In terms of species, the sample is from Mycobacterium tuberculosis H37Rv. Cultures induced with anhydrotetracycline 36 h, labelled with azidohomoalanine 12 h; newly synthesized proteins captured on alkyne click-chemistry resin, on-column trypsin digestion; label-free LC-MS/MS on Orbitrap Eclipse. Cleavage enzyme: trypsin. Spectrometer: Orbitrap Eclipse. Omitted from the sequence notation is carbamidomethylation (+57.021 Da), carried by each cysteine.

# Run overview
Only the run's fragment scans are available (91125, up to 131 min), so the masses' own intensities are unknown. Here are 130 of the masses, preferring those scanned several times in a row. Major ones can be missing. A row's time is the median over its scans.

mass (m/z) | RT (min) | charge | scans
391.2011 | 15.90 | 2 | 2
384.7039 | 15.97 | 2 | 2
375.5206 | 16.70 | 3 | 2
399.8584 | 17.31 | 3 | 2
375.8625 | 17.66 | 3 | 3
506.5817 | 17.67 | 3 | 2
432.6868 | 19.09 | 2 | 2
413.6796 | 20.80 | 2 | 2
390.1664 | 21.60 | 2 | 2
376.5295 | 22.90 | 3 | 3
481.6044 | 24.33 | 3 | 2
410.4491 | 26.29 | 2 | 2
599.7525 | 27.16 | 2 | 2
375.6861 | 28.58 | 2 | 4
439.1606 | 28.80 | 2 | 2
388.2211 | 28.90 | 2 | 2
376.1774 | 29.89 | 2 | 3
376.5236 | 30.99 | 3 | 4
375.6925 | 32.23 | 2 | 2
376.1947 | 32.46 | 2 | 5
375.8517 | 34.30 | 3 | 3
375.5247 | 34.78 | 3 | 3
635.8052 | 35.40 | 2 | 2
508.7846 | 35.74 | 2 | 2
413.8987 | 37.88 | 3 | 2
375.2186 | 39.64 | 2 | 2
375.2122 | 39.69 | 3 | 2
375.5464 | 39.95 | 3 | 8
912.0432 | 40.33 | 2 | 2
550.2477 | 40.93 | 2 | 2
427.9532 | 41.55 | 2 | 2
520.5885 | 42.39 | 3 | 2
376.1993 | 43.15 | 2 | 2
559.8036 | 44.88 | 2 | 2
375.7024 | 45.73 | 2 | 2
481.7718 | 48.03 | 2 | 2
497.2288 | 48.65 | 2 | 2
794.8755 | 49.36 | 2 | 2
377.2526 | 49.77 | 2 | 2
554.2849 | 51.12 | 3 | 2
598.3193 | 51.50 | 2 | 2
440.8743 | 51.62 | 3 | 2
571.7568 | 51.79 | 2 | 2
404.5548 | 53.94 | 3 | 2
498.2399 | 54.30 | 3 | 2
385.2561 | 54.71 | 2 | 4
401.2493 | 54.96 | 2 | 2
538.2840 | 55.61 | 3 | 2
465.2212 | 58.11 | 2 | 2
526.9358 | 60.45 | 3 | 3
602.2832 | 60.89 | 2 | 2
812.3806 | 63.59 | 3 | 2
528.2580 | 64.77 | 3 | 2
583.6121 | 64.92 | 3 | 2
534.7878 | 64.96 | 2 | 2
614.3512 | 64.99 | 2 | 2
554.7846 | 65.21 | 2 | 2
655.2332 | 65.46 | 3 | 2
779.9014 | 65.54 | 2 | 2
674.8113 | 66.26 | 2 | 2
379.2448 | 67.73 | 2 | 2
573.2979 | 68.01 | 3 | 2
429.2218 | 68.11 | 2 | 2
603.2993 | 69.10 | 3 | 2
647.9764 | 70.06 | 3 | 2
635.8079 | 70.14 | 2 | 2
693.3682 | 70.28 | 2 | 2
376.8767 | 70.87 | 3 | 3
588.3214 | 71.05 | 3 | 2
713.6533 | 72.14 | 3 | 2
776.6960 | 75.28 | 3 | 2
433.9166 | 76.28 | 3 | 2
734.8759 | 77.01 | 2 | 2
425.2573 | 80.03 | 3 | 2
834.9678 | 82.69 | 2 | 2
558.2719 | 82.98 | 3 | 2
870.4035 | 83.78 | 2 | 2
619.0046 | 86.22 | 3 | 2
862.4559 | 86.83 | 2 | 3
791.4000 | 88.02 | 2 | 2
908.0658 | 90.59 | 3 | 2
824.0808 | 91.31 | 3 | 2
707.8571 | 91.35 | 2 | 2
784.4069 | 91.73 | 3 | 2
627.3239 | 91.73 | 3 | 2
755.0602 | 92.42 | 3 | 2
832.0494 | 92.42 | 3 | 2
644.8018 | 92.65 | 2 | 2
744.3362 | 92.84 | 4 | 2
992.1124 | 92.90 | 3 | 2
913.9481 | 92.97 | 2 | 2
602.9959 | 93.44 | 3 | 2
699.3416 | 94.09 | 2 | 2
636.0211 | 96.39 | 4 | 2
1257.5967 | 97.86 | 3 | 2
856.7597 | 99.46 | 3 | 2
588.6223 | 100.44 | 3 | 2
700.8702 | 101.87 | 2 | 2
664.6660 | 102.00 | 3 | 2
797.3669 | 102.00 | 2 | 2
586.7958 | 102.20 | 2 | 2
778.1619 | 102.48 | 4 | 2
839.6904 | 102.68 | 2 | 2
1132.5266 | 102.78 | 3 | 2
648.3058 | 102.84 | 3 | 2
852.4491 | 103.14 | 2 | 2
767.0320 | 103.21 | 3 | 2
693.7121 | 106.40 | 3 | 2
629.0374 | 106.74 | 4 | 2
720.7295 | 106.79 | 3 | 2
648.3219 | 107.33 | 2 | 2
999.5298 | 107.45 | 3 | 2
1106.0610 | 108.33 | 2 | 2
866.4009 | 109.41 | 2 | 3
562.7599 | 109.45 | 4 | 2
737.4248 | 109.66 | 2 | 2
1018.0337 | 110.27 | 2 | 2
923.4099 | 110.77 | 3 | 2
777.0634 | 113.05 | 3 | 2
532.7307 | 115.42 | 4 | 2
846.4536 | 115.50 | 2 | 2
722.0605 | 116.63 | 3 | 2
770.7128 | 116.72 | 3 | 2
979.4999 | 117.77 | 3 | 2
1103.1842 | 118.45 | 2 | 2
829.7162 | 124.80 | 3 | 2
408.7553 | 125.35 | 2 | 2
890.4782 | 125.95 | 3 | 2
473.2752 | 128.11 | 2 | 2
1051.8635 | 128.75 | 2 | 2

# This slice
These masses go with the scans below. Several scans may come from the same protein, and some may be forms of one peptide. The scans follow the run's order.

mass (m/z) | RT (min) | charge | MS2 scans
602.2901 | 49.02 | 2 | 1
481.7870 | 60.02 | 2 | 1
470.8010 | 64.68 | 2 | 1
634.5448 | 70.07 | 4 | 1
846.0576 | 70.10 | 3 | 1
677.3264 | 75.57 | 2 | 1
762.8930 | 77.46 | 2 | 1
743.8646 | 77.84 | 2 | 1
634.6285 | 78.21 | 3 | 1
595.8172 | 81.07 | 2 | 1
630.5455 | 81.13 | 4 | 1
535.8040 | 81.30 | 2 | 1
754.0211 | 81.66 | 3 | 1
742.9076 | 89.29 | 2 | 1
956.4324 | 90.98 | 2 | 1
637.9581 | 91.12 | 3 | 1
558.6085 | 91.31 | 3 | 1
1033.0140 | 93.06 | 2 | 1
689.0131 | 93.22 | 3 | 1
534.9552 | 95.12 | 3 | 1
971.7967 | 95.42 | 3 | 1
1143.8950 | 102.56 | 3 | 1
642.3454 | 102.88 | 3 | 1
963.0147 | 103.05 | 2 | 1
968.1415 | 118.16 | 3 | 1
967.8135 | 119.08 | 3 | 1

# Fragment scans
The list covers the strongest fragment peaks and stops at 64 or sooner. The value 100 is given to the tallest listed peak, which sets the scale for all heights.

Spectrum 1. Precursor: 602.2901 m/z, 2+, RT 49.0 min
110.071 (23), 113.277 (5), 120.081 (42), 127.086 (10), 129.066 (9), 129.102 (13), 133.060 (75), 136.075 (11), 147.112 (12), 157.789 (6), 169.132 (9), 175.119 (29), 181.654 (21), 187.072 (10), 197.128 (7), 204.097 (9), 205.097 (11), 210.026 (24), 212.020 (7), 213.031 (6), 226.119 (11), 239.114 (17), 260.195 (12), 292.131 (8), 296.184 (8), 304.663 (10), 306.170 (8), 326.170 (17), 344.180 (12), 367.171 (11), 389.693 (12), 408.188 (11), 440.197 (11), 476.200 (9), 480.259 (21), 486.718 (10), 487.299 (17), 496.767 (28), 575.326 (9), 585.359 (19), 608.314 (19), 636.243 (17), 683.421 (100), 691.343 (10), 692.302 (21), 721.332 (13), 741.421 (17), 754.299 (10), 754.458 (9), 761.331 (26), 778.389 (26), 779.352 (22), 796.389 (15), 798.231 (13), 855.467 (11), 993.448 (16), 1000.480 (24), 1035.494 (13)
Hits: {"HTQLQTSFGAN": "99%"}
Peak annotations:
- y1, 133.060
- Imm-F, 120.081
- b7-H2O, 778.389
- b9, 1000.480
- Imm-H, 110.071
- b4, 480.259
- b5, 608.314
- b2, 239.114
- b7, 796.389
- b7-H2O++, 389.693
- b3, 367.171
- y4, 408.188
- y2-NH3, 187.072
- b6-H2O, 691.343
- b5++, 304.663
- y2, 204.097
- int(SFG), 292.131

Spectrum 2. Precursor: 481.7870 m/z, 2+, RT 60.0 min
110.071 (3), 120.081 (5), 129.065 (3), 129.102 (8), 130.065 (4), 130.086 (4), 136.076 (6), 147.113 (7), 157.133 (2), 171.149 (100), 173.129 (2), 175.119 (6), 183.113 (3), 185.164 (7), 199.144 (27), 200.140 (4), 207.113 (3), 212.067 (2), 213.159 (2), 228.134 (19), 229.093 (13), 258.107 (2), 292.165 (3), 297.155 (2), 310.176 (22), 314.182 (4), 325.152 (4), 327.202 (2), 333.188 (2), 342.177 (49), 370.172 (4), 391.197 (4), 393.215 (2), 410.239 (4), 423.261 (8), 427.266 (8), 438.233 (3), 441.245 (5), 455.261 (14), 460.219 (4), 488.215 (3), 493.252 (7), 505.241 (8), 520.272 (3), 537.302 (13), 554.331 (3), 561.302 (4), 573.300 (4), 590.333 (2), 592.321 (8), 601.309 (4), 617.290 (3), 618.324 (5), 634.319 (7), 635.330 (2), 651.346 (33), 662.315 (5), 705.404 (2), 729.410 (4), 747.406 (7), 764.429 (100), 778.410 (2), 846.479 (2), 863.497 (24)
Hits: {"VVINNLYK": "99%"}
Peak annotations:
- y6, 764.429
- a2, 171.149
- int(INN), 342.177
- y5, 651.346
- b2, 199.144
- y7, 863.497
- y2, 310.176
- int(IN), 228.134
- int(INNL), 455.261
- y4, 537.302
- int(NN), 229.093
- y1-H2O, 129.102
- y3, 423.261
- int(NNLY), 505.241
- y6-NH3, 747.406
- y5-NH3, 634.319
- int(VI-CO), 185.164
- y1, 147.113
- Imm-Y, 136.076
- int(VINN), 441.245
- y1-NH3, 130.086
- int(IN-CO), 200.140
- int(NLY), 391.197
- y4-NH3, 520.272
- y2-H2O, 292.165
- int(VI), 213.159
- y7-NH3, 846.479
- int(VIN), 327.202

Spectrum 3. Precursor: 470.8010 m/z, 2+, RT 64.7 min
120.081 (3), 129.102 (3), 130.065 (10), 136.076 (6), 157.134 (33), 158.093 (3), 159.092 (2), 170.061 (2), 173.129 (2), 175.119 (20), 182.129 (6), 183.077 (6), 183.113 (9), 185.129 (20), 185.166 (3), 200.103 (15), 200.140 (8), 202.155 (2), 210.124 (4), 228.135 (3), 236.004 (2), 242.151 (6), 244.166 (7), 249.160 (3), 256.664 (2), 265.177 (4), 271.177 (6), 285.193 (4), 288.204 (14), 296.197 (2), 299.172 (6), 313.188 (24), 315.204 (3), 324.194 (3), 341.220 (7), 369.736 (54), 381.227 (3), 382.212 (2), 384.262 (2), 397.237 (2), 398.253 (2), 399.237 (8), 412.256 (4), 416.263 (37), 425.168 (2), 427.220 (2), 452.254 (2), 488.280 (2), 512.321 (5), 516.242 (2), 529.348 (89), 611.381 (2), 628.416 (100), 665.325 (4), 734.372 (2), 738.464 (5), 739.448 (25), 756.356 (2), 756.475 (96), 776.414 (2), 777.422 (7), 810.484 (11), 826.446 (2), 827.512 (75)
Hits: {"IAQVIQIR": "99%"}
Peak annotations:
- y5, 628.416
- y6, 756.475
- y4, 529.348
- y7, 827.512
- y3, 416.263
- a2, 157.134
- y6-NH3, 739.448
- b3, 313.188
- b2, 185.129
- y1, 175.119
- int(AQ), 200.103
- y2, 288.204
- y7-NH3, 810.484
- int(QV-CO), 200.140
- y3-NH3, 399.237
- int(QVI), 341.220
- int(IQ), 242.151
- int(AQV), 299.172
- y2-NH3, 271.177
- y4-NH3, 512.321
- b4, 412.256
- y4++, 265.177
- a3, 285.193
- int(QV), 228.135
- y1-NH3, 158.093
- y3-H2O, 398.253
- y4-NH3++, 256.664
- a4, 384.262

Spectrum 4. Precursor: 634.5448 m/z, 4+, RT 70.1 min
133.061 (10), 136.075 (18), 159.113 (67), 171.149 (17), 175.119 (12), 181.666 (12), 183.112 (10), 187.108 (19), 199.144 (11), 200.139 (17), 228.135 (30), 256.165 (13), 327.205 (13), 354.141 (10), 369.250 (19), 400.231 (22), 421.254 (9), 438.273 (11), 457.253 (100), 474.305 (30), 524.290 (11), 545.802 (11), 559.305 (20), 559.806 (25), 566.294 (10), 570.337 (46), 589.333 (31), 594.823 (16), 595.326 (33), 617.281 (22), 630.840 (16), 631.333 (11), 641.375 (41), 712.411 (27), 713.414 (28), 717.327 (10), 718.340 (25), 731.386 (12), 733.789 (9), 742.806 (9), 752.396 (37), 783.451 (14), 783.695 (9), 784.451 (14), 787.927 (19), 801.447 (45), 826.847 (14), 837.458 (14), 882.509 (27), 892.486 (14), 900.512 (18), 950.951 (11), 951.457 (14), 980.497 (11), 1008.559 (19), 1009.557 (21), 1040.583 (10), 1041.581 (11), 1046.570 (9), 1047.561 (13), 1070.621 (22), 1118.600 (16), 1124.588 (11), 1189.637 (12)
Hits: {"SVAETM[Oxidation]GNYHPHGDASIYDSLVR": "90%"}
Peak annotations:
- a2, 159.113
- y6, 752.396
- y5, 589.333
- y4, 474.305
- b2, 187.108
- Imm-Y, 136.075
- y17++ M+1, 951.457
- b16-H2O++, 826.847
- y1, 175.119
- y17++, 950.951
- y21+++, 783.695
Likely co-fragmented peptide: VVGIVPNSTALAK/2 at m/z 634.88, with b2 199.144, b3 256.165, b4 369.250, y8 801.447, y9 900.512, y11 1070.621

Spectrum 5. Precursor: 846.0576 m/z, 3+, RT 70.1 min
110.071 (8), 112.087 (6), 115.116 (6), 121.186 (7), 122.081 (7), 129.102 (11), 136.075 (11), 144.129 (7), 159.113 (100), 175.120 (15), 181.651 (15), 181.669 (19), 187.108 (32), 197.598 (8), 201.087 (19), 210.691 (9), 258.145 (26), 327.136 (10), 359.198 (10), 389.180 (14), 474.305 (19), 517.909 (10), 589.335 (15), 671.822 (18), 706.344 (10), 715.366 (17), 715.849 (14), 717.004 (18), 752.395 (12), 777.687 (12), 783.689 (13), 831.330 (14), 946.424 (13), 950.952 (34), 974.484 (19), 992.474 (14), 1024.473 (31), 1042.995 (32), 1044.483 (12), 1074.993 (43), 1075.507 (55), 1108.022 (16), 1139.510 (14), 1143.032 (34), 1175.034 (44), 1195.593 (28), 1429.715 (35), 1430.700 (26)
Hits: {"SVAETM[Oxidation]GNYHPHGDASIYDSLVR via the M+1 peak": "99%"}
Peak annotations:
- a2, 159.113
- y21++, 1175.034
- y19++, 1074.993
- y13, 1429.715
- y17++, 950.952
- y21-CH4SO++, 1143.032
- b2, 187.108
- y19-CH4SO++, 1042.995
- y18++, 1024.473
- y11, 1195.593
- b3, 258.145
- y4, 474.305
- int(AE), 201.087
- y13++, 715.366
- y5, 589.335
- y1, 175.120
- y20++, 1139.510
- y18-CH4SO++, 992.474
- y21+++, 783.689
- y6, 752.395
- Imm-Y, 136.075
- y13-H2O++, 706.344
- Imm-H, 110.071
- Imm-R-NH3, 112.087

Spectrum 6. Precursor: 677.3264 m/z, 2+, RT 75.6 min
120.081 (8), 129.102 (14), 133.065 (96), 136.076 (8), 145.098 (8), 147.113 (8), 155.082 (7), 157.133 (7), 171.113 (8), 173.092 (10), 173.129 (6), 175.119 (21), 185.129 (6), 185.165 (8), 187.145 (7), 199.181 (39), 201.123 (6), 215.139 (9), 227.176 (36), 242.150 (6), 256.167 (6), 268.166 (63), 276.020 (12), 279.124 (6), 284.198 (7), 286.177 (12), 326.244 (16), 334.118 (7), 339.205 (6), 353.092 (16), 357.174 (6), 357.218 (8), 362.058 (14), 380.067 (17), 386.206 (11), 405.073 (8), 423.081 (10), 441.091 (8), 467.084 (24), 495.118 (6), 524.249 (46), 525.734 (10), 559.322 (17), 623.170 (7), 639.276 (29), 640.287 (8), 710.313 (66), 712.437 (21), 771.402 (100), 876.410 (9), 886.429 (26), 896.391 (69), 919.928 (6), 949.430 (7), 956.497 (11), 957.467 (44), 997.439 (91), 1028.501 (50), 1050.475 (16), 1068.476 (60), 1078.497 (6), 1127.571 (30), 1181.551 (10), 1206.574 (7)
Hits: {"ATLATWADGYER": "99%"}
Peak annotations:
- y8, 997.439
- y7, 896.391
- y6, 710.313
- b3-H2O, 268.166
- y9, 1068.476
- y4, 524.249
- y5, 639.276
- y1, 175.119
- b10, 1050.475
- b3, 286.177
- y9-H2O++, 525.734
- y10, 1181.551
- b2, 173.092
- int(TL), 215.139
- Imm-Y, 136.076
- b4, 357.218
- a2, 145.098
- int(TL-CO), 187.145
- b2-H2O, 155.082
- int(LA-CO), 157.133
- int(LA), 185.129
- b4-H2O, 339.205
Likely co-fragmented peptide: LLVAADPDAELAR/2 at m/z 677.37, with b2 227.176, b3 326.244, y5 559.322, y7 771.402, y8 886.429, y9 957.467, y10 1028.501, y11 1127.571

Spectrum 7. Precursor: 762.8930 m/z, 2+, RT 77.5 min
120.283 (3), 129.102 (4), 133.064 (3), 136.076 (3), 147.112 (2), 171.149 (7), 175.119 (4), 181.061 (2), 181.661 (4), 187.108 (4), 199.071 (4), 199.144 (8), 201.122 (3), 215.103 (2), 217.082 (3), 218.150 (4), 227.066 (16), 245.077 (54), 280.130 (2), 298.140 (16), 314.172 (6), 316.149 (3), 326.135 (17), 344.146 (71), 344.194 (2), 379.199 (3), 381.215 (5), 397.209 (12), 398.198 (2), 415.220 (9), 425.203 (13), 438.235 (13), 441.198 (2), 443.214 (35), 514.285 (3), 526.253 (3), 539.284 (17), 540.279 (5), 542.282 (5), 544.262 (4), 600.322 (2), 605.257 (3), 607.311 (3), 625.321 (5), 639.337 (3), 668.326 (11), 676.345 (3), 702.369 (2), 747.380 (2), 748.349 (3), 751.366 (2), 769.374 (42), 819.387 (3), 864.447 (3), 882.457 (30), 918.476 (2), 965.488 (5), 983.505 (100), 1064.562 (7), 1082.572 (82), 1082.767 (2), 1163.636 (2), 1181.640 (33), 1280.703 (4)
Hits: {"EDVVVTITETGYAK": "99%"}
Peak annotations:
- y9, 983.505
- y10, 1082.572
- b3, 344.146
- b2, 245.077
- y7, 769.374
- b4, 443.214
- y11, 1181.640
- y8, 882.457
- y5, 539.284
- b3-H2O, 326.135
- b2-H2O, 227.066
- y4, 438.235
- b4-H2O, 425.203
- y6, 668.326
- a4, 415.220
- int(VV), 199.144
- int(VV-CO), 171.149
- y10-H2O, 1064.562
- int(DVV), 314.172
- y3, 381.215
- y9-H2O, 965.488
- b5, 542.282
- b6-H2O, 625.321
- y2, 218.150
- y12, 1280.703
- y1-H2O, 129.102
- int(DV-CO), 187.108
- a3, 316.149
- a5, 514.285
- a2, 217.082
- y8-H2O, 864.447
- y2-NH3, 201.122
- Imm-Y, 136.076
- y11-H2O, 1163.636
- y1, 147.112
- y7-H2O, 751.366
- int(DV), 215.103

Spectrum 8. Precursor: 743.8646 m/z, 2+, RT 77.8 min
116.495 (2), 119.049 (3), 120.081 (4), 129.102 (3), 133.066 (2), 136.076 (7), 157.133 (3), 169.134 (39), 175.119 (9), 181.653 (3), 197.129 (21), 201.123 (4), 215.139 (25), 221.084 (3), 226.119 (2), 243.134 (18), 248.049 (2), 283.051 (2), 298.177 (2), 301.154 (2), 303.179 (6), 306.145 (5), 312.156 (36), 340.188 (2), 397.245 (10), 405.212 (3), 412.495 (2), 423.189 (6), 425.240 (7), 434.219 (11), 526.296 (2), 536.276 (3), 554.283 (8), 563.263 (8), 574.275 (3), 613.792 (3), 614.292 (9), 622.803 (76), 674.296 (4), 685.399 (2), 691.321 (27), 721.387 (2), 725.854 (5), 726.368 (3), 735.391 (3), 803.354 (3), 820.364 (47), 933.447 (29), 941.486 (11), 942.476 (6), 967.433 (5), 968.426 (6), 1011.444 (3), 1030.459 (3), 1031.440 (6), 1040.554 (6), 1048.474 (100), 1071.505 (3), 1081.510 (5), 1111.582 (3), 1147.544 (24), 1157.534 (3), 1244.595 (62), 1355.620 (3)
Hits: {"IEPVDIEQEMQR": "99%"}
Peak annotations:
- y8, 1048.474
- y10++, 622.803
- y10, 1244.595
- y6, 820.364
- int(PV-CO), 169.134
- int(PVD), 312.156
- y7, 933.447
- y5, 691.321
- a2, 215.139
- y9, 1147.544
- int(PV), 197.129
- b2, 243.134
- y3, 434.219
- y10-NH3++, 614.292
- y1, 175.119
- b5, 554.283
- y4, 563.263
- int(PVDI), 425.240
- y2, 303.179
- y8-NH3, 1031.440
- y5-NH3, 674.296
- y10-H2O++, 613.792
- y9++, 574.275
- y11-H2O, 1355.620
- b5-H2O, 536.276
- y8-H2O, 1030.459
- b3, 340.188

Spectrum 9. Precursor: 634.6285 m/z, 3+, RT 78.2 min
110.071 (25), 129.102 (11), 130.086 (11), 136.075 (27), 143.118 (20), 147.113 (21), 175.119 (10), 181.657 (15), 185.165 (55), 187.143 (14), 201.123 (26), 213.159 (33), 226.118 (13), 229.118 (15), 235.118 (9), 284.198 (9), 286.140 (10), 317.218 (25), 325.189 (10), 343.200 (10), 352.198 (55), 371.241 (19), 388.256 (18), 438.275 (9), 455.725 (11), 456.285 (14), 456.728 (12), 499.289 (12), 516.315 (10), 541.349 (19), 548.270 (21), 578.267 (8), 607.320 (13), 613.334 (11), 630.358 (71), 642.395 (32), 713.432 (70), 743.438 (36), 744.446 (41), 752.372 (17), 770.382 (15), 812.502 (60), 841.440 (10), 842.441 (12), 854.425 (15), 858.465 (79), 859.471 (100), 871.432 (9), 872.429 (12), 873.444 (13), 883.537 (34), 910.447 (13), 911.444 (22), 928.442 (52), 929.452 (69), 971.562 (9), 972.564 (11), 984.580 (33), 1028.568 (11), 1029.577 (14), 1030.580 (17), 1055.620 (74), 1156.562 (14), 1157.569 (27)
Hits: unknown
Some peaks fit a peptide that may have been co-isolated: TLHPASYTGLDLNQAGIK/3 at m/z 633.67, with y1 147.113, y3 317.218, b3 352.198, y4 388.256, y5 516.315, b6 607.320, y6 630.358, y7 743.438, b7 770.382, y8 858.465, b8 871.432, y10 1028.568, b11 1156.562

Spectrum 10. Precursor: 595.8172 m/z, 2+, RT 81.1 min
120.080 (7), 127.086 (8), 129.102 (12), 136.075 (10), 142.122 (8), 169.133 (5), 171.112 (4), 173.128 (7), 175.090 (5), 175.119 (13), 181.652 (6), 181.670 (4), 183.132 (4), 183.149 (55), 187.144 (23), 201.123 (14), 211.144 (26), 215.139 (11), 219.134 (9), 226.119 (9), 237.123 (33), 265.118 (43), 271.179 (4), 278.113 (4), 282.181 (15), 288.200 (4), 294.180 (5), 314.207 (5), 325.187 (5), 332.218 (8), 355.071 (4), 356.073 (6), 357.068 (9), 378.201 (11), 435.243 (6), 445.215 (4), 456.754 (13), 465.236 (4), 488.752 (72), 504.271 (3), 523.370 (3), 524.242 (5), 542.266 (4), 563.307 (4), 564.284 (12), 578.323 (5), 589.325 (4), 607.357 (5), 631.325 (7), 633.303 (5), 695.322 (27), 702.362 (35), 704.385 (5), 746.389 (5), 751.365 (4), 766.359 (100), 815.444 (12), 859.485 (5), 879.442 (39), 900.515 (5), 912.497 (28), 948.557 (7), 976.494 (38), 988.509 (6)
Hits: {"LTPLAMEM[Oxidation]LR": "99%"}
Peak annotations:
- y6, 766.359
- y8++, 488.752
- int(PL-CO), 183.149
- y7, 879.442
- y8, 976.494
- y6-CH4SO, 702.362
- y8-CH4SO, 912.497
- y5, 695.322
- int(PL), 211.144
- a2, 187.144
- int(PLA), 282.181
- y8-CH4SO++, 456.754
- y1, 175.119
- y4, 564.284
- y7-CH4SO, 815.444
- b2, 215.139
- y5-CH4SO, 631.325
- y3, 435.243
- b3-H2O, 294.180
- y2, 288.200
- int(LAME), 445.215
- int(PLAME), 542.266
- y2-NH3, 271.179

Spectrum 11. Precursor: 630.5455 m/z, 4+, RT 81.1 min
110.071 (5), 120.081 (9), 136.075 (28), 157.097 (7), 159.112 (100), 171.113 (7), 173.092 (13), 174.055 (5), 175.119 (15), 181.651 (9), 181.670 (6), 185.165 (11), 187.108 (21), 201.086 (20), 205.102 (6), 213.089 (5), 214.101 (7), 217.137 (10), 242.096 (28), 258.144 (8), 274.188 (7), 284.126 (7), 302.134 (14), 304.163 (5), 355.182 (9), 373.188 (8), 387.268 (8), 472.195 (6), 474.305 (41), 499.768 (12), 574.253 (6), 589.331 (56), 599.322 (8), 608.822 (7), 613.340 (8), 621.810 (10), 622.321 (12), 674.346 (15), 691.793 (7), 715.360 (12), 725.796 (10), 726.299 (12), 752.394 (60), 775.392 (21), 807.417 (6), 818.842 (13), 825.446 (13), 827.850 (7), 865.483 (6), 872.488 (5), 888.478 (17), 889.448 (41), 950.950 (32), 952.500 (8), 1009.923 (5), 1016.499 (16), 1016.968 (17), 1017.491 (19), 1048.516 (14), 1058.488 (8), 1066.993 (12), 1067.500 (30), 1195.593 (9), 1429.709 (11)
Relative to scan 4, this peptide measures about 16.00 Da lighter. The peaks in common include scan 4's b2, y1, y4, y5, y6 and y17++.
Hits: {"SVAETMGNYHPHGDASIYDSLVR": "99%"}
Peak annotations:
- a2, 159.112
- y6, 752.394
- y5, 589.331
- y4, 474.305
- y17++, 950.950
- Imm-Y, 136.075
- b2, 187.108
- int(AE), 201.086
- y1, 175.119
- int(AET), 302.134
- int(AE-CO), 173.092
- b16-H2O++, 818.842
- y13++, 715.360
- y19++, 1066.993
- y13, 1429.709
- y11, 1195.593
- y19-NH3++, 1058.488
- b3, 258.144
- y8, 952.500
- y3, 387.268
- int(AET-H2O), 284.126
- int(VA), 171.113
- b16++, 827.850
- y2, 274.188
- int(GNYH), 472.195
- y7, 865.483
- Imm-H, 110.071
Likely co-fragmented peptide: MLQLTGVVDER/2 at m/z 630.84, with y2 304.163, b3 373.188, y6 674.346, y7 775.392, y8 888.478

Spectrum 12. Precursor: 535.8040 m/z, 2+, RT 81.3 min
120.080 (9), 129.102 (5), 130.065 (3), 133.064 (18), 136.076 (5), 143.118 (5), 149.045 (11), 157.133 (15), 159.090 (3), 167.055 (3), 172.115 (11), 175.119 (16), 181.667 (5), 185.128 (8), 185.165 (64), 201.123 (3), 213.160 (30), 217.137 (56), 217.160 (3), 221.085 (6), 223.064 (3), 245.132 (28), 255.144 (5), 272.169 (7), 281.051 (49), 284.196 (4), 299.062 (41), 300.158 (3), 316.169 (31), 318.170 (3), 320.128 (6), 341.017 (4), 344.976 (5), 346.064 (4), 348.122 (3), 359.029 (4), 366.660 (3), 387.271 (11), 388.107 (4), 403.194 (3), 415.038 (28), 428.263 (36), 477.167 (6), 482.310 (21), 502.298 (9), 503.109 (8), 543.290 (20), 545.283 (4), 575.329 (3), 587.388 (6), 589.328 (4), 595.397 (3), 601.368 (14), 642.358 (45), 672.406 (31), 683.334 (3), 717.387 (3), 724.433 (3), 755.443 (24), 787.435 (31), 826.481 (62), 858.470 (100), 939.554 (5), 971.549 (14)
Hits: {"MLAIVDGVPR": "99%"}
Peak annotations:
- y8, 826.481
- a2, 217.137
- y6, 642.358
- y4, 428.263
- b3, 316.169
- b2, 245.132
- y7, 755.443
- y5, 543.290
- y1, 175.119
- y2, 272.169
- y2-NH3, 255.144
- int(AIV), 284.196

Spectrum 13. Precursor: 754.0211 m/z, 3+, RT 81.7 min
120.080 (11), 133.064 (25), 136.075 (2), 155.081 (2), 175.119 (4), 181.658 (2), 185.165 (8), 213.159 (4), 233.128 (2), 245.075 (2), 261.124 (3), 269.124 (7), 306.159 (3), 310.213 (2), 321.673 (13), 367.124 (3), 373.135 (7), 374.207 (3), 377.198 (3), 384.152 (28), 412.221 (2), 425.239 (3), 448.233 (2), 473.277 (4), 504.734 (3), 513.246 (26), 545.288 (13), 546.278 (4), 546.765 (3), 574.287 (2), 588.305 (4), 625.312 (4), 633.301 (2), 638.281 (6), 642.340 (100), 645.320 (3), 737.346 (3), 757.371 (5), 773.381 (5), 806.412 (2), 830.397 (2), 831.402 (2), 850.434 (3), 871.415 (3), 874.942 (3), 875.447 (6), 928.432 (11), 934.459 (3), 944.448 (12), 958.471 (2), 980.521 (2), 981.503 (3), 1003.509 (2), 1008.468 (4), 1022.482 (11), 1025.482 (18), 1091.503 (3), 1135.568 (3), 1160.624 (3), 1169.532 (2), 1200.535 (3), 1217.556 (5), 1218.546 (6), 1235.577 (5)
Hits: {"YPLVDGQGNFGSPGNDPPAAMR": "99%"}
Peak annotations:
- y6, 642.340
- int(PGND), 384.152
- y10++, 513.246
- y10, 1025.482
- y6++, 321.673
- y5, 545.288
- b9, 944.448
- Imm-F, 120.080
- y9, 928.432
- int(LV-CO), 185.165
- int(PGN), 269.124
- b12-NH3, 1218.546
- b12, 1235.577
- b7, 773.381
- y7, 757.371
- b12-H2O, 1217.556
- b5, 588.305
- y1, 175.119
- y6-NH3, 625.312
- int(LV), 213.159
- b4, 473.277
- y10-NH3, 1008.468
- b3, 374.207
- y8, 871.415
- b6, 645.320
- b10, 1091.503
- int(PLVD), 425.239
- y3, 377.198
- b2, 261.124
- y2, 306.159
- y10-NH3++, 504.734
- Imm-Y, 136.075
- b8 M+1, 831.402
- int(PLV), 310.213
- b8, 830.397
- a2, 233.128
- y4, 448.233
- int(PG), 155.081
- y12, 1169.532
Likely co-fragmented peptide: DEQIGDLVGEAM[Oxidation]SK/2 at m/z 754.35, with b3 373.135, y6 638.281, y7 737.346, y8 850.434, y10 1022.482, y11 1135.568

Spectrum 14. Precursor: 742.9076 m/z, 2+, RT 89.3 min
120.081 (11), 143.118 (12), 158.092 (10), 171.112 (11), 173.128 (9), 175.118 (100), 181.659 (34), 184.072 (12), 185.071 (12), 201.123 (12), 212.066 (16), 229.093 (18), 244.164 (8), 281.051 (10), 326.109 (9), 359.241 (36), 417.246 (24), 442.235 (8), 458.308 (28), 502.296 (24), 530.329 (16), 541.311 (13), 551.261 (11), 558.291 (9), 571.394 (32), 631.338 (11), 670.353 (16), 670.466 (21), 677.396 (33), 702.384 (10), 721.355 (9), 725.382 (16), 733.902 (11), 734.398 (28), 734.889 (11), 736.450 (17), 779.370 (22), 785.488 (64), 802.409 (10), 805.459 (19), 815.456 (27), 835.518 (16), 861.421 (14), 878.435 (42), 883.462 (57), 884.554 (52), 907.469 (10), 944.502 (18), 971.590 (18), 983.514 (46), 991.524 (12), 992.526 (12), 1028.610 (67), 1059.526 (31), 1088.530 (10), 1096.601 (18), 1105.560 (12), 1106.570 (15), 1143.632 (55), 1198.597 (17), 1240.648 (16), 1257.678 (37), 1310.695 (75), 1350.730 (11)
Hits: {"GIVRDELAEIVDR": "99%"}
Peak annotations:
- y1, 175.118
- b12, 1310.695
- b9, 983.514
- y9, 1059.526
- parent-NH3++, 734.398
- y7, 815.456
- y4, 502.296
- b10, 1096.601
- y8, 944.502
- y10-NH3, 1198.597
- b6, 670.353
- b5, 541.311
- a2, 143.118
- y5, 631.338
- parent-H2O++, 733.902
- b2, 171.112
- y1-NH3, 158.092
- y6, 702.384
Likely co-fragmented peptide: NNNDGSVDVLVALR/2 at m/z 743.39, with b2 229.093, y3 359.241, y4 458.308, y5 571.394, y7 785.488, y8 884.554, y9 971.590, y10 1028.610, y11 1143.632, y12 1257.678

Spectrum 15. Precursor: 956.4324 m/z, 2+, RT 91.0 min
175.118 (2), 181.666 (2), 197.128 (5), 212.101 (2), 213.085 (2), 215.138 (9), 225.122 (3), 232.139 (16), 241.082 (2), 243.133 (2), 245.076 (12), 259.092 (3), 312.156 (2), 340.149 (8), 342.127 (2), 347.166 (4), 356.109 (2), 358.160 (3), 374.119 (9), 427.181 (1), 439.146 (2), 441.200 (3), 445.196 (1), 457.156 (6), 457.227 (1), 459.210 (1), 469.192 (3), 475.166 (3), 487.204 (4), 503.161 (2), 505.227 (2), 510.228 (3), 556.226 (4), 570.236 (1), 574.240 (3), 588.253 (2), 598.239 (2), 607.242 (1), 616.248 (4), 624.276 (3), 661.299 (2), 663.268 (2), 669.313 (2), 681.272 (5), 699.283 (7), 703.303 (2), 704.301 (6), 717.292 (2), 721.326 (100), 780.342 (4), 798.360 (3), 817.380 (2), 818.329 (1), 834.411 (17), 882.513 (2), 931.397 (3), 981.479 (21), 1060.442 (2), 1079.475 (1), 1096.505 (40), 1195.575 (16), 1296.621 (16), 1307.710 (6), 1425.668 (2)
Hits: {"EIDEETVDFIPNYDGR": "99%"}
Peak annotations:
- y6, 721.326
- y9, 1096.505
- y8, 981.479
- y7, 834.411
- y10, 1195.575
- y2, 232.139
- y11, 1296.621
- int(DE), 245.076
- a2, 215.138
- int(DEE), 374.119
- b3-H2O, 340.149
- b6-H2O, 699.283
- y6-NH3, 704.301
- y3, 347.166
- b4, 487.204
- b5, 616.248
- b2-H2O, 225.122
- b3, 358.160
- b8, 931.397
- b7-H2O, 798.360
- b4-H2O, 469.192
- y4, 510.228
- y5, 624.276
- int(EE), 259.092
- int(DEET), 475.166
- y6-H2O, 703.303
- y12, 1425.668
- a5, 588.253
- int(DEE-H2O), 356.109
- b9-H2O, 1060.442
- b5-H2O, 598.239
- b2, 243.133
- b6, 717.292
- y1, 175.118
- int(PN), 212.101
- int(EE-H2O), 241.082
- y7-NH3, 817.380
- a4, 459.210
- int(ETVD), 445.196
- y5-NH3, 607.242
- y9-NH3, 1079.475

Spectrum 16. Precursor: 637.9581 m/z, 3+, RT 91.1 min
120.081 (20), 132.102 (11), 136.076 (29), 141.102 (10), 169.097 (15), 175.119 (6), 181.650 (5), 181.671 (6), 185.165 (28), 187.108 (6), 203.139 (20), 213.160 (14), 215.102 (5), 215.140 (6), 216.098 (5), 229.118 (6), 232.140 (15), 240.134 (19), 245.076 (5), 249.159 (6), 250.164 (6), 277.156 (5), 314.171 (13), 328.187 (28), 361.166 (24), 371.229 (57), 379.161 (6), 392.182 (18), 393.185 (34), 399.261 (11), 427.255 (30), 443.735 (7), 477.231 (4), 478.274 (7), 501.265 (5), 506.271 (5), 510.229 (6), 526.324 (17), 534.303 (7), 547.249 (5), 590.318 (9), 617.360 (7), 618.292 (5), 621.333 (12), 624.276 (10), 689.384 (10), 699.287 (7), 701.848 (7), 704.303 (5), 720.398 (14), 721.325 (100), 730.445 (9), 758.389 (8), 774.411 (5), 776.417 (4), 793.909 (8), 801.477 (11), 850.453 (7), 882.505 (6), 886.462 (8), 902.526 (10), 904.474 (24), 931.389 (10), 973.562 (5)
Same neutral mass as scan 15, at another charge and at about the same time. Shared peaks include scan 15's b8, y1, y2, y4, y5 and y6.
Hits: {"EIDEETVDFIPNYDGR": "90%"}
Peak annotations:
- y6, 721.325
- Imm-Y, 136.076
- y6++, 361.166
- Imm-F, 120.081
- y2, 232.140
- b8, 931.389
- y5, 624.276
- b6-H2O, 699.287
- y4, 510.229
- y1, 175.119
- a2, 215.140
- y6-NH3, 704.303
Likely co-fragmented peptide: LVDVVYSQPAAL/2 at m/z 637.85, with y1 132.102, y2 203.139, b2 213.160, b3 328.187, y4 371.229, b4 427.255, b5 526.324, b6 689.384, b7 776.417, b8 904.474

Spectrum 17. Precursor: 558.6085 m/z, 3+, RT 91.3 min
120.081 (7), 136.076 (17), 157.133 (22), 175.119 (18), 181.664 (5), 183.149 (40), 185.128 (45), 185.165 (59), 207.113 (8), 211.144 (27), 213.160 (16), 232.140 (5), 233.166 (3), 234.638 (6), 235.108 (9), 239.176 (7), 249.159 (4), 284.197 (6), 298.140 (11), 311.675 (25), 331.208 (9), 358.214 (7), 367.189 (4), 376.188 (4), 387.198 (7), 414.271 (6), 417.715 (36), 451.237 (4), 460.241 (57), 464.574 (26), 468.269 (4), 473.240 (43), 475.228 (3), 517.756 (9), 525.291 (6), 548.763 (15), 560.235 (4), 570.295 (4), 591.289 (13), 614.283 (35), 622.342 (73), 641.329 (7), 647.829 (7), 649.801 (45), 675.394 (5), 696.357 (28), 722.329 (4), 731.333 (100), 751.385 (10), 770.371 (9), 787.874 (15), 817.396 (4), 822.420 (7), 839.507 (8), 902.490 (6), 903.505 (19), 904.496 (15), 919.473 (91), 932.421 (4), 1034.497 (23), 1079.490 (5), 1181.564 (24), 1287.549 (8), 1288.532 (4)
Hits: {"VLYAMFDSGFRPDR": "99%"}
Peak annotations:
- y12++, 731.333
- a2, 185.165
- y11++, 649.801
- y7++, 417.715
- y10++, 614.283
- y1, 175.119
- Imm-Y, 136.076
- b2, 213.160
- y13++, 787.874
- y9++, 548.763
- b3-H2O, 358.214
- y3, 387.198
- Imm-F, 120.081
- y4-H2O, 525.291
- y9-NH3, 1079.490
- y8-NH3, 932.421
- y12-H2O++, 722.329
- y7-NH3, 817.396
- y8++, 475.228
Likely co-fragmented peptide: IAVPLFDPAEPGHVGR/3 at m/z 558.97, with b2 185.128, y2 232.140, b3 284.197, y3 331.208, y4 468.269, y6 622.342, y7 751.385, y8 822.420, y9 919.473, y10 1034.497, y11 1181.564

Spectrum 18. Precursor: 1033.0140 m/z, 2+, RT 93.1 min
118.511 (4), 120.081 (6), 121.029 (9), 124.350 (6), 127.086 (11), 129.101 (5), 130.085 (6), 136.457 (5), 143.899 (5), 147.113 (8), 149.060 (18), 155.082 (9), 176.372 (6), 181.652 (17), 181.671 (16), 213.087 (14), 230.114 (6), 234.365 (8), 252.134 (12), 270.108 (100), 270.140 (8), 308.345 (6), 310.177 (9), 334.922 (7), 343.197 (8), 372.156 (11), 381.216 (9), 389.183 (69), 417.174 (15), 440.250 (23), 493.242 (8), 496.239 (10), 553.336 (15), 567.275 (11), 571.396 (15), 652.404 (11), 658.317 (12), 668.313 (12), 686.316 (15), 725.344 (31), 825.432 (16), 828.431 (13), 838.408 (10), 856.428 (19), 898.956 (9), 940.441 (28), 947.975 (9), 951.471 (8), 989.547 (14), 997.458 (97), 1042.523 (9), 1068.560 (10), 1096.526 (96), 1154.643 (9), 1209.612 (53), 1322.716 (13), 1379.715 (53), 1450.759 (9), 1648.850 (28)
Hits: {"GPDFPTAGLIVGSQGTADAYK": "99%"}
Peak annotations:
- b3, 270.108
- y10, 997.458
- y11, 1096.526
- a4, 389.183
- y14, 1379.715
- y12, 1209.612
- y7, 725.344
- y9, 940.441
- y17, 1648.850
- int(PTAGL), 440.250
- b9, 856.428
- int(PTAGLI), 553.336
- b7, 686.316
- b4, 417.174
- int(PD), 213.087
- y13, 1322.716
- y6, 668.313
- a7, 658.317
- y5, 567.275
- a2, 127.086
- y4, 496.239
- b11, 1068.560
- b9-H2O, 838.408
- b2, 155.082
- y15, 1450.759
- y3, 381.216
- y2, 310.177
- y1, 147.113
- int(TAGL), 343.197
- Imm-F, 120.081
- int(TAG), 230.114
- y1-NH3, 130.085
- y1-H2O, 129.101

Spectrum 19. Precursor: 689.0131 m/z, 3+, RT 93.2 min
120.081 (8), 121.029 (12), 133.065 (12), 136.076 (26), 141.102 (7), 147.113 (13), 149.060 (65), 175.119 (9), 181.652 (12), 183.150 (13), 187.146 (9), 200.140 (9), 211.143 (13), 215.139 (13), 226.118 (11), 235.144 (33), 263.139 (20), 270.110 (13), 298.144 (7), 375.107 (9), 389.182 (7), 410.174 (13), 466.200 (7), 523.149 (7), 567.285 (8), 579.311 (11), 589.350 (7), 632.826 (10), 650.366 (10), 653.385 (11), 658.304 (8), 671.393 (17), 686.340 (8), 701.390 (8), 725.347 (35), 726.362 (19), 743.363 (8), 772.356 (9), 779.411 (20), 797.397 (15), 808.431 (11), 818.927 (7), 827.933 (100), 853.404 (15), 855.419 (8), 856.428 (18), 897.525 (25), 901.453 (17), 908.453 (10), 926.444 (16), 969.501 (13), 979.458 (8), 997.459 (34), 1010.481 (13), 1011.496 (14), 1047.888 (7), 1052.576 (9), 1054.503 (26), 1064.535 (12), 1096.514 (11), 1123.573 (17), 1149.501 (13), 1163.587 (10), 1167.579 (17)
Same neutral mass as scan 18, in a different charge state and at about the same time. Shared peaks include that scan's b3, b9, y1, y5, y7, y10 and y11.
Hits: {"GPDFPTAGLIVGSQGTADAYK": "90%"}
Peak annotations:
- y7, 725.347
- y10, 997.459
- Imm-Y, 136.076
- b9, 856.428
- y8, 853.404
- b10, 969.501
- b3, 270.110
- y1, 147.113
- y11, 1096.514
- Imm-F, 120.081
- y5, 567.285
- y10-H2O, 979.458
Likely co-fragmented peptide: YVM[Oxidation]PPSLHLSDSAAASVFR/3 at m/z 688.68, with y1 175.119, b2 263.139, b3 410.174, y6 650.366, y8 808.431, y11 1123.573

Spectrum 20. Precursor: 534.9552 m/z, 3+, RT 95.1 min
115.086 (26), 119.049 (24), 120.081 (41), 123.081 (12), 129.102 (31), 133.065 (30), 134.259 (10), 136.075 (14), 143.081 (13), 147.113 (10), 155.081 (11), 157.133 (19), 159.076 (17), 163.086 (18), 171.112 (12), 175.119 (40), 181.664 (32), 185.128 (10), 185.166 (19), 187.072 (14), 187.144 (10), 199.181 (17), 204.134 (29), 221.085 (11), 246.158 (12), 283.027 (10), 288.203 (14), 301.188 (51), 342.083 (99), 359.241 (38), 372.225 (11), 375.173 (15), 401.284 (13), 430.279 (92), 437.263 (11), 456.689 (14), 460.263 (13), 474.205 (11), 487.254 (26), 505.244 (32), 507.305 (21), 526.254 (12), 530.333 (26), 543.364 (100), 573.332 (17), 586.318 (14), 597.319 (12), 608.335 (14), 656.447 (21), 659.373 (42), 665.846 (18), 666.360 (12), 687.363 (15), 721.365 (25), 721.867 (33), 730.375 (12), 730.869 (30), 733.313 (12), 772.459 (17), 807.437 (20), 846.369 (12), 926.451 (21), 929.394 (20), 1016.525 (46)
Hits: {"LM[Oxidation]NLGEGDTLLAIAR": "99%"}
Peak annotations:
- y5, 543.364
- y4, 430.279
- y1, 175.119
- y3, 359.241
- y6, 656.447
- b3, 375.173
- b8, 846.369
- y2, 246.158

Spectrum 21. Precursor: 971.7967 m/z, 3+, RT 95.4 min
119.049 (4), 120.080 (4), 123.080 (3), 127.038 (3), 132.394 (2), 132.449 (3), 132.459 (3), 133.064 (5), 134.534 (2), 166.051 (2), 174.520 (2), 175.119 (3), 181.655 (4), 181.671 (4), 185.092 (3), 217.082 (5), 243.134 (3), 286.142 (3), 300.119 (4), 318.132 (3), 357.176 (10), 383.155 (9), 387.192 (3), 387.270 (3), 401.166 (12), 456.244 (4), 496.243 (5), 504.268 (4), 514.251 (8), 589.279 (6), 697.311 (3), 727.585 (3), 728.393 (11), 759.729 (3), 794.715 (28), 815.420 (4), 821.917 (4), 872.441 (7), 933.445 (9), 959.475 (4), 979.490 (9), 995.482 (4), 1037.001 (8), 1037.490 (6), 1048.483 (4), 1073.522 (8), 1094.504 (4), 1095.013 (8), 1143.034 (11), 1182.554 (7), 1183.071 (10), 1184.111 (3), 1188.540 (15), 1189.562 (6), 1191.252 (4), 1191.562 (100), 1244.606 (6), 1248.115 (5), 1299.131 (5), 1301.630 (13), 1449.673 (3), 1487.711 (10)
Hits: {"TDTTLPPDDSLDRIEPVDIQQEMER": "85%", "anything else": "15%"}
Peak annotations:
- y20++, 1191.562
- b4-H2O, 401.166
- y19++, 1143.034
- y20-NH3++, 1183.071
- int(DIQ), 357.176
- y7, 933.445
- y16++, 979.490
- b5-H2O, 514.251
- y17++, 1037.001
- y18++ M+1, 1095.013
- y20-H2O++, 1182.554
- y10, 1244.606
- y21++, 1248.115
- b2, 217.082
- y18++, 1094.504
- y13++, 821.917
- b3-H2O, 300.119
- int(VDIQ), 456.244
- y8, 1048.483
- y1, 175.119
- int(IE), 243.134
- b3, 318.132

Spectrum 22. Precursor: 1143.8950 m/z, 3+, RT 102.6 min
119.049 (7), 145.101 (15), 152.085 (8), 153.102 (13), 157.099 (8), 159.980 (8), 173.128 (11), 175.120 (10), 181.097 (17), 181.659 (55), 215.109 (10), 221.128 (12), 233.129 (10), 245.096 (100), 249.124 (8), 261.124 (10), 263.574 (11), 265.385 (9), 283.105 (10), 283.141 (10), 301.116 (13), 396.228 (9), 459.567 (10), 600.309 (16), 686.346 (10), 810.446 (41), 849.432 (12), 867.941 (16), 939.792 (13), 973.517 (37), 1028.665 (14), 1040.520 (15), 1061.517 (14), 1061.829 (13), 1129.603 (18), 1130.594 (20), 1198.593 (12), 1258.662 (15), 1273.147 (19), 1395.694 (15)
Hits: no peptide assigned

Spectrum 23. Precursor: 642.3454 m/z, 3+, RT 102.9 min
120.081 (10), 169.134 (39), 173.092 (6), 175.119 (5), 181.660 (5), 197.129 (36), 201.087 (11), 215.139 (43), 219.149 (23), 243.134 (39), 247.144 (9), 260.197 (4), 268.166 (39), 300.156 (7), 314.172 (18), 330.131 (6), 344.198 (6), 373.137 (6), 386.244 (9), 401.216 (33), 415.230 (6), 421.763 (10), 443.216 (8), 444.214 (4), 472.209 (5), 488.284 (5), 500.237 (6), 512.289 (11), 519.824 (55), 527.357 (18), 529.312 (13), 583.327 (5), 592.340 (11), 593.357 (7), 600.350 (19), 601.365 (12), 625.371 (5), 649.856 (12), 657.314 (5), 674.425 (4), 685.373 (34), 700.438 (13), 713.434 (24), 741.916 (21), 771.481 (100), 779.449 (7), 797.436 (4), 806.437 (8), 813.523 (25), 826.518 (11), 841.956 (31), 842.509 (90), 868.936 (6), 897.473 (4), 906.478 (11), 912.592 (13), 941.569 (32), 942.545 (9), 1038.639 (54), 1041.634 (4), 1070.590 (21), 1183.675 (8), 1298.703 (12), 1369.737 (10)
Hits: {"IEAEIADLEDILAKPER": "99%"}
Peak annotations:
- a2, 215.139
- b2, 243.134
- y12++, 685.373
- y3, 401.216
- y15++, 841.956
- y6, 713.434
- y13++, 741.916
- y9, 1070.590
- y5, 600.350
- b3, 314.172
- y4, 529.312
- y11++, 649.856
- y11, 1298.703
- y16++, 906.478
- y4-NH3, 512.289
- y10++, 592.340
- y7, 826.518
- y12, 1369.737
- b4, 443.216
- y10, 1183.675
- y14++, 806.437
- int(IAD), 300.156
- int(EAE), 330.131
- y1, 175.119
- y5-NH3, 583.327
- y16-H2O++, 897.473
- y14-H2O++, 797.436
Likely co-fragmented peptide: VFPVAPFPAVIK/2 at m/z 642.89, with b2 247.144, y2 260.197, b3 344.198, y5 527.357, y6 674.425, y7 771.481, y10 1038.639

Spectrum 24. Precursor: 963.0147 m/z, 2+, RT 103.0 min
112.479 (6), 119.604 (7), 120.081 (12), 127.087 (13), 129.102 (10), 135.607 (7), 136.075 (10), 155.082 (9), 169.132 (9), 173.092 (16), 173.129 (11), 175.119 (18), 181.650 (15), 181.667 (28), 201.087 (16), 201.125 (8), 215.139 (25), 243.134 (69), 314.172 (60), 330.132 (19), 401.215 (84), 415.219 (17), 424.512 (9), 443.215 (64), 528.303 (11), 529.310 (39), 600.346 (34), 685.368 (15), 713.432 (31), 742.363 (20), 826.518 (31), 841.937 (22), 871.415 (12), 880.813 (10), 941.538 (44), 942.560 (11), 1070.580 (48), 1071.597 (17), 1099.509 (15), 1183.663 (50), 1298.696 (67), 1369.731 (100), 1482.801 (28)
The same neutral mass as scan 23, at another charge and at about the same time. Shared peaks include scan 23's y6, y7, y9, y10, y11, y12, y12++ and y15++.
Hits: {"IEAEIADLEDILAKPER": "99%"}
Peak annotations:
- y12, 1369.731
- y3, 401.215
- b2, 243.134
- y11, 1298.696
- b4, 443.215
- b3, 314.172
- y10, 1183.663
- y9, 1070.580
- y8, 941.538
- y4, 529.310
- y5, 600.346
- y7, 826.518
- y6, 713.432
- y13, 1482.801
- a2, 215.139
- y15++, 841.937
- b7, 742.363
- int(EAE), 330.132
- y1, 175.119
- a4, 415.219
- int(EA-CO), 173.092
- int(EA), 201.087
- b10, 1099.509
- y12++, 685.368

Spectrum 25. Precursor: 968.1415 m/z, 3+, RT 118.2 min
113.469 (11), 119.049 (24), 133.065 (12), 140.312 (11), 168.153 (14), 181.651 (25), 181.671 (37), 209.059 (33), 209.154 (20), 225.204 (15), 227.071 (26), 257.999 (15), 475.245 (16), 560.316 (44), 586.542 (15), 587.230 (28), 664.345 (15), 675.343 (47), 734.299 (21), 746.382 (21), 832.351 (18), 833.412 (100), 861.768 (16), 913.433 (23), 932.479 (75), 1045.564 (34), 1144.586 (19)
Hits: {"DNDELVGAVLCSAGDDLLLVSAN[Deamidated]GQSIR": "90%"}
Peak annotations:
- y8, 833.412
- y9, 932.479
- y6, 675.343
- y5, 560.316
- y10, 1045.564
- b5, 587.230
- b9, 913.433
- y7, 746.382

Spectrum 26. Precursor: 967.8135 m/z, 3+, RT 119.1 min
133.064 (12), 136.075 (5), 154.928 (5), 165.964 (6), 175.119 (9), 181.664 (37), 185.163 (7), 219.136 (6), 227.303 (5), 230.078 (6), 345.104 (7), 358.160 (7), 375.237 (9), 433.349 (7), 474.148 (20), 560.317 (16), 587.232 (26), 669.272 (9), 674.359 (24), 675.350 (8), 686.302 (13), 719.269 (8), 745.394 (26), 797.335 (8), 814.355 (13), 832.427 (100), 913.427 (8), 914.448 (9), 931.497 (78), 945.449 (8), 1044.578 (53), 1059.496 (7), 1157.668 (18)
Against scan 25, this peptide measures about 0.98 Da lighter. Shared peaks include that scan's b5, b9 and y5. Moved by the same mass: scan 25's y6 to 674.359, y7 to 745.394, y8 to 832.427, y9 to 931.497, y10 to 1044.578.
Hits: {"DNDELVGAVLCSAGDDLLLVSANGQSIR": "99%"}
Peak annotations:
- y8, 832.427
- y9, 931.497
- y10, 1044.578
- b5, 587.232
- y7, 745.394
- y6, 674.359
- b4, 474.148
- y11, 1157.668
- y5, 560.317
- b8, 814.355
- b6, 686.302
- y1, 175.119
- b6-NH3, 669.272
- y3, 375.237
- b9, 913.427
- b8-NH3, 797.335
- b3, 345.104
- int(DEL), 358.160
- b2, 230.078

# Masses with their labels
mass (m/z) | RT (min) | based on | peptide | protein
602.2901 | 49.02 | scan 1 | HTQLQTSFGAN | gyrA
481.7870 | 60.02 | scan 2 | VVINNLYK | gyrA
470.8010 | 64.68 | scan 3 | IAQVIQIR | gyrA
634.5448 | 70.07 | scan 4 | SVAETM[Oxidation]GNYHPHGDASIYDSLVR | gyrA
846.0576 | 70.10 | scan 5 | SVAETM[Oxidation]GNYHPHGDASIYDSLVR via the M+1 peak | gyrA
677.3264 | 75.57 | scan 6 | ATLATWADGYER | vapB45
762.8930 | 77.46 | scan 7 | EDVVVTITETGYAK | gyrA
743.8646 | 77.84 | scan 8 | IEPVDIEQEMQR | gyrA
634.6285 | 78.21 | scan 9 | unlabelled | -
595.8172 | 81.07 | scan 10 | LTPLAMEM[Oxidation]LR | gyrA
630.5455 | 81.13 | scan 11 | SVAETMGNYHPHGDASIYDSLVR | gyrA
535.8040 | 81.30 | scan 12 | MLAIVDGVPR | gyrA
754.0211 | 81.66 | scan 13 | YPLVDGQGNFGSPGNDPPAAMR | gyrA
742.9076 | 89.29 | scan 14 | GIVRDELAEIVDR | gyrA
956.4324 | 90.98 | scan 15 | EIDEETVDFIPNYDGR | gyrA
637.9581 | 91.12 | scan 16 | EIDEETVDFIPNYDGR | gyrA
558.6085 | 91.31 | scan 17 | VLYAMFDSGFRPDR | gyrA
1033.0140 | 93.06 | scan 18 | GPDFPTAGLIVGSQGTADAYK | gyrA
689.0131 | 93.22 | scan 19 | GPDFPTAGLIVGSQGTADAYK | gyrA
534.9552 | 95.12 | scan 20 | LM[Oxidation]NLGEGDTLLAIAR | gyrA
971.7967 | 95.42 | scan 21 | TDTTLPPDDSLDRIEPVDIQQEMER | -
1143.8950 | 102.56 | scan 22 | unlabelled | -
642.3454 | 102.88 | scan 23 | IEAEIADLEDILAKPER | gyrA
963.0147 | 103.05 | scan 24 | IEAEIADLEDILAKPER | gyrA
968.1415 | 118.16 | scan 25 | DNDELVGAVLCSAGDDLLLVSAN[Deamidated]GQSIR | gyrA
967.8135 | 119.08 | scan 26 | DNDELVGAVLCSAGDDLLLVSANGQSIR | gyrA

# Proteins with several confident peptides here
- Scans 1, 2, 3, 4, 5, 7, 8, 10, 11, 12, 13, 14, 15, 16, 17, 18, 19, 20, 23, 24, 25 and 26: 16 peptides of DNA gyrase subunit A (gyrA, P9WG47). These scans cover residues 15-26, 55-68, 76-98, 107-128, 134-159, 225-245, 326-354, 458-474, 477-489, 514-527, 608-615, 655-682 and 803-817 of its 838 residues.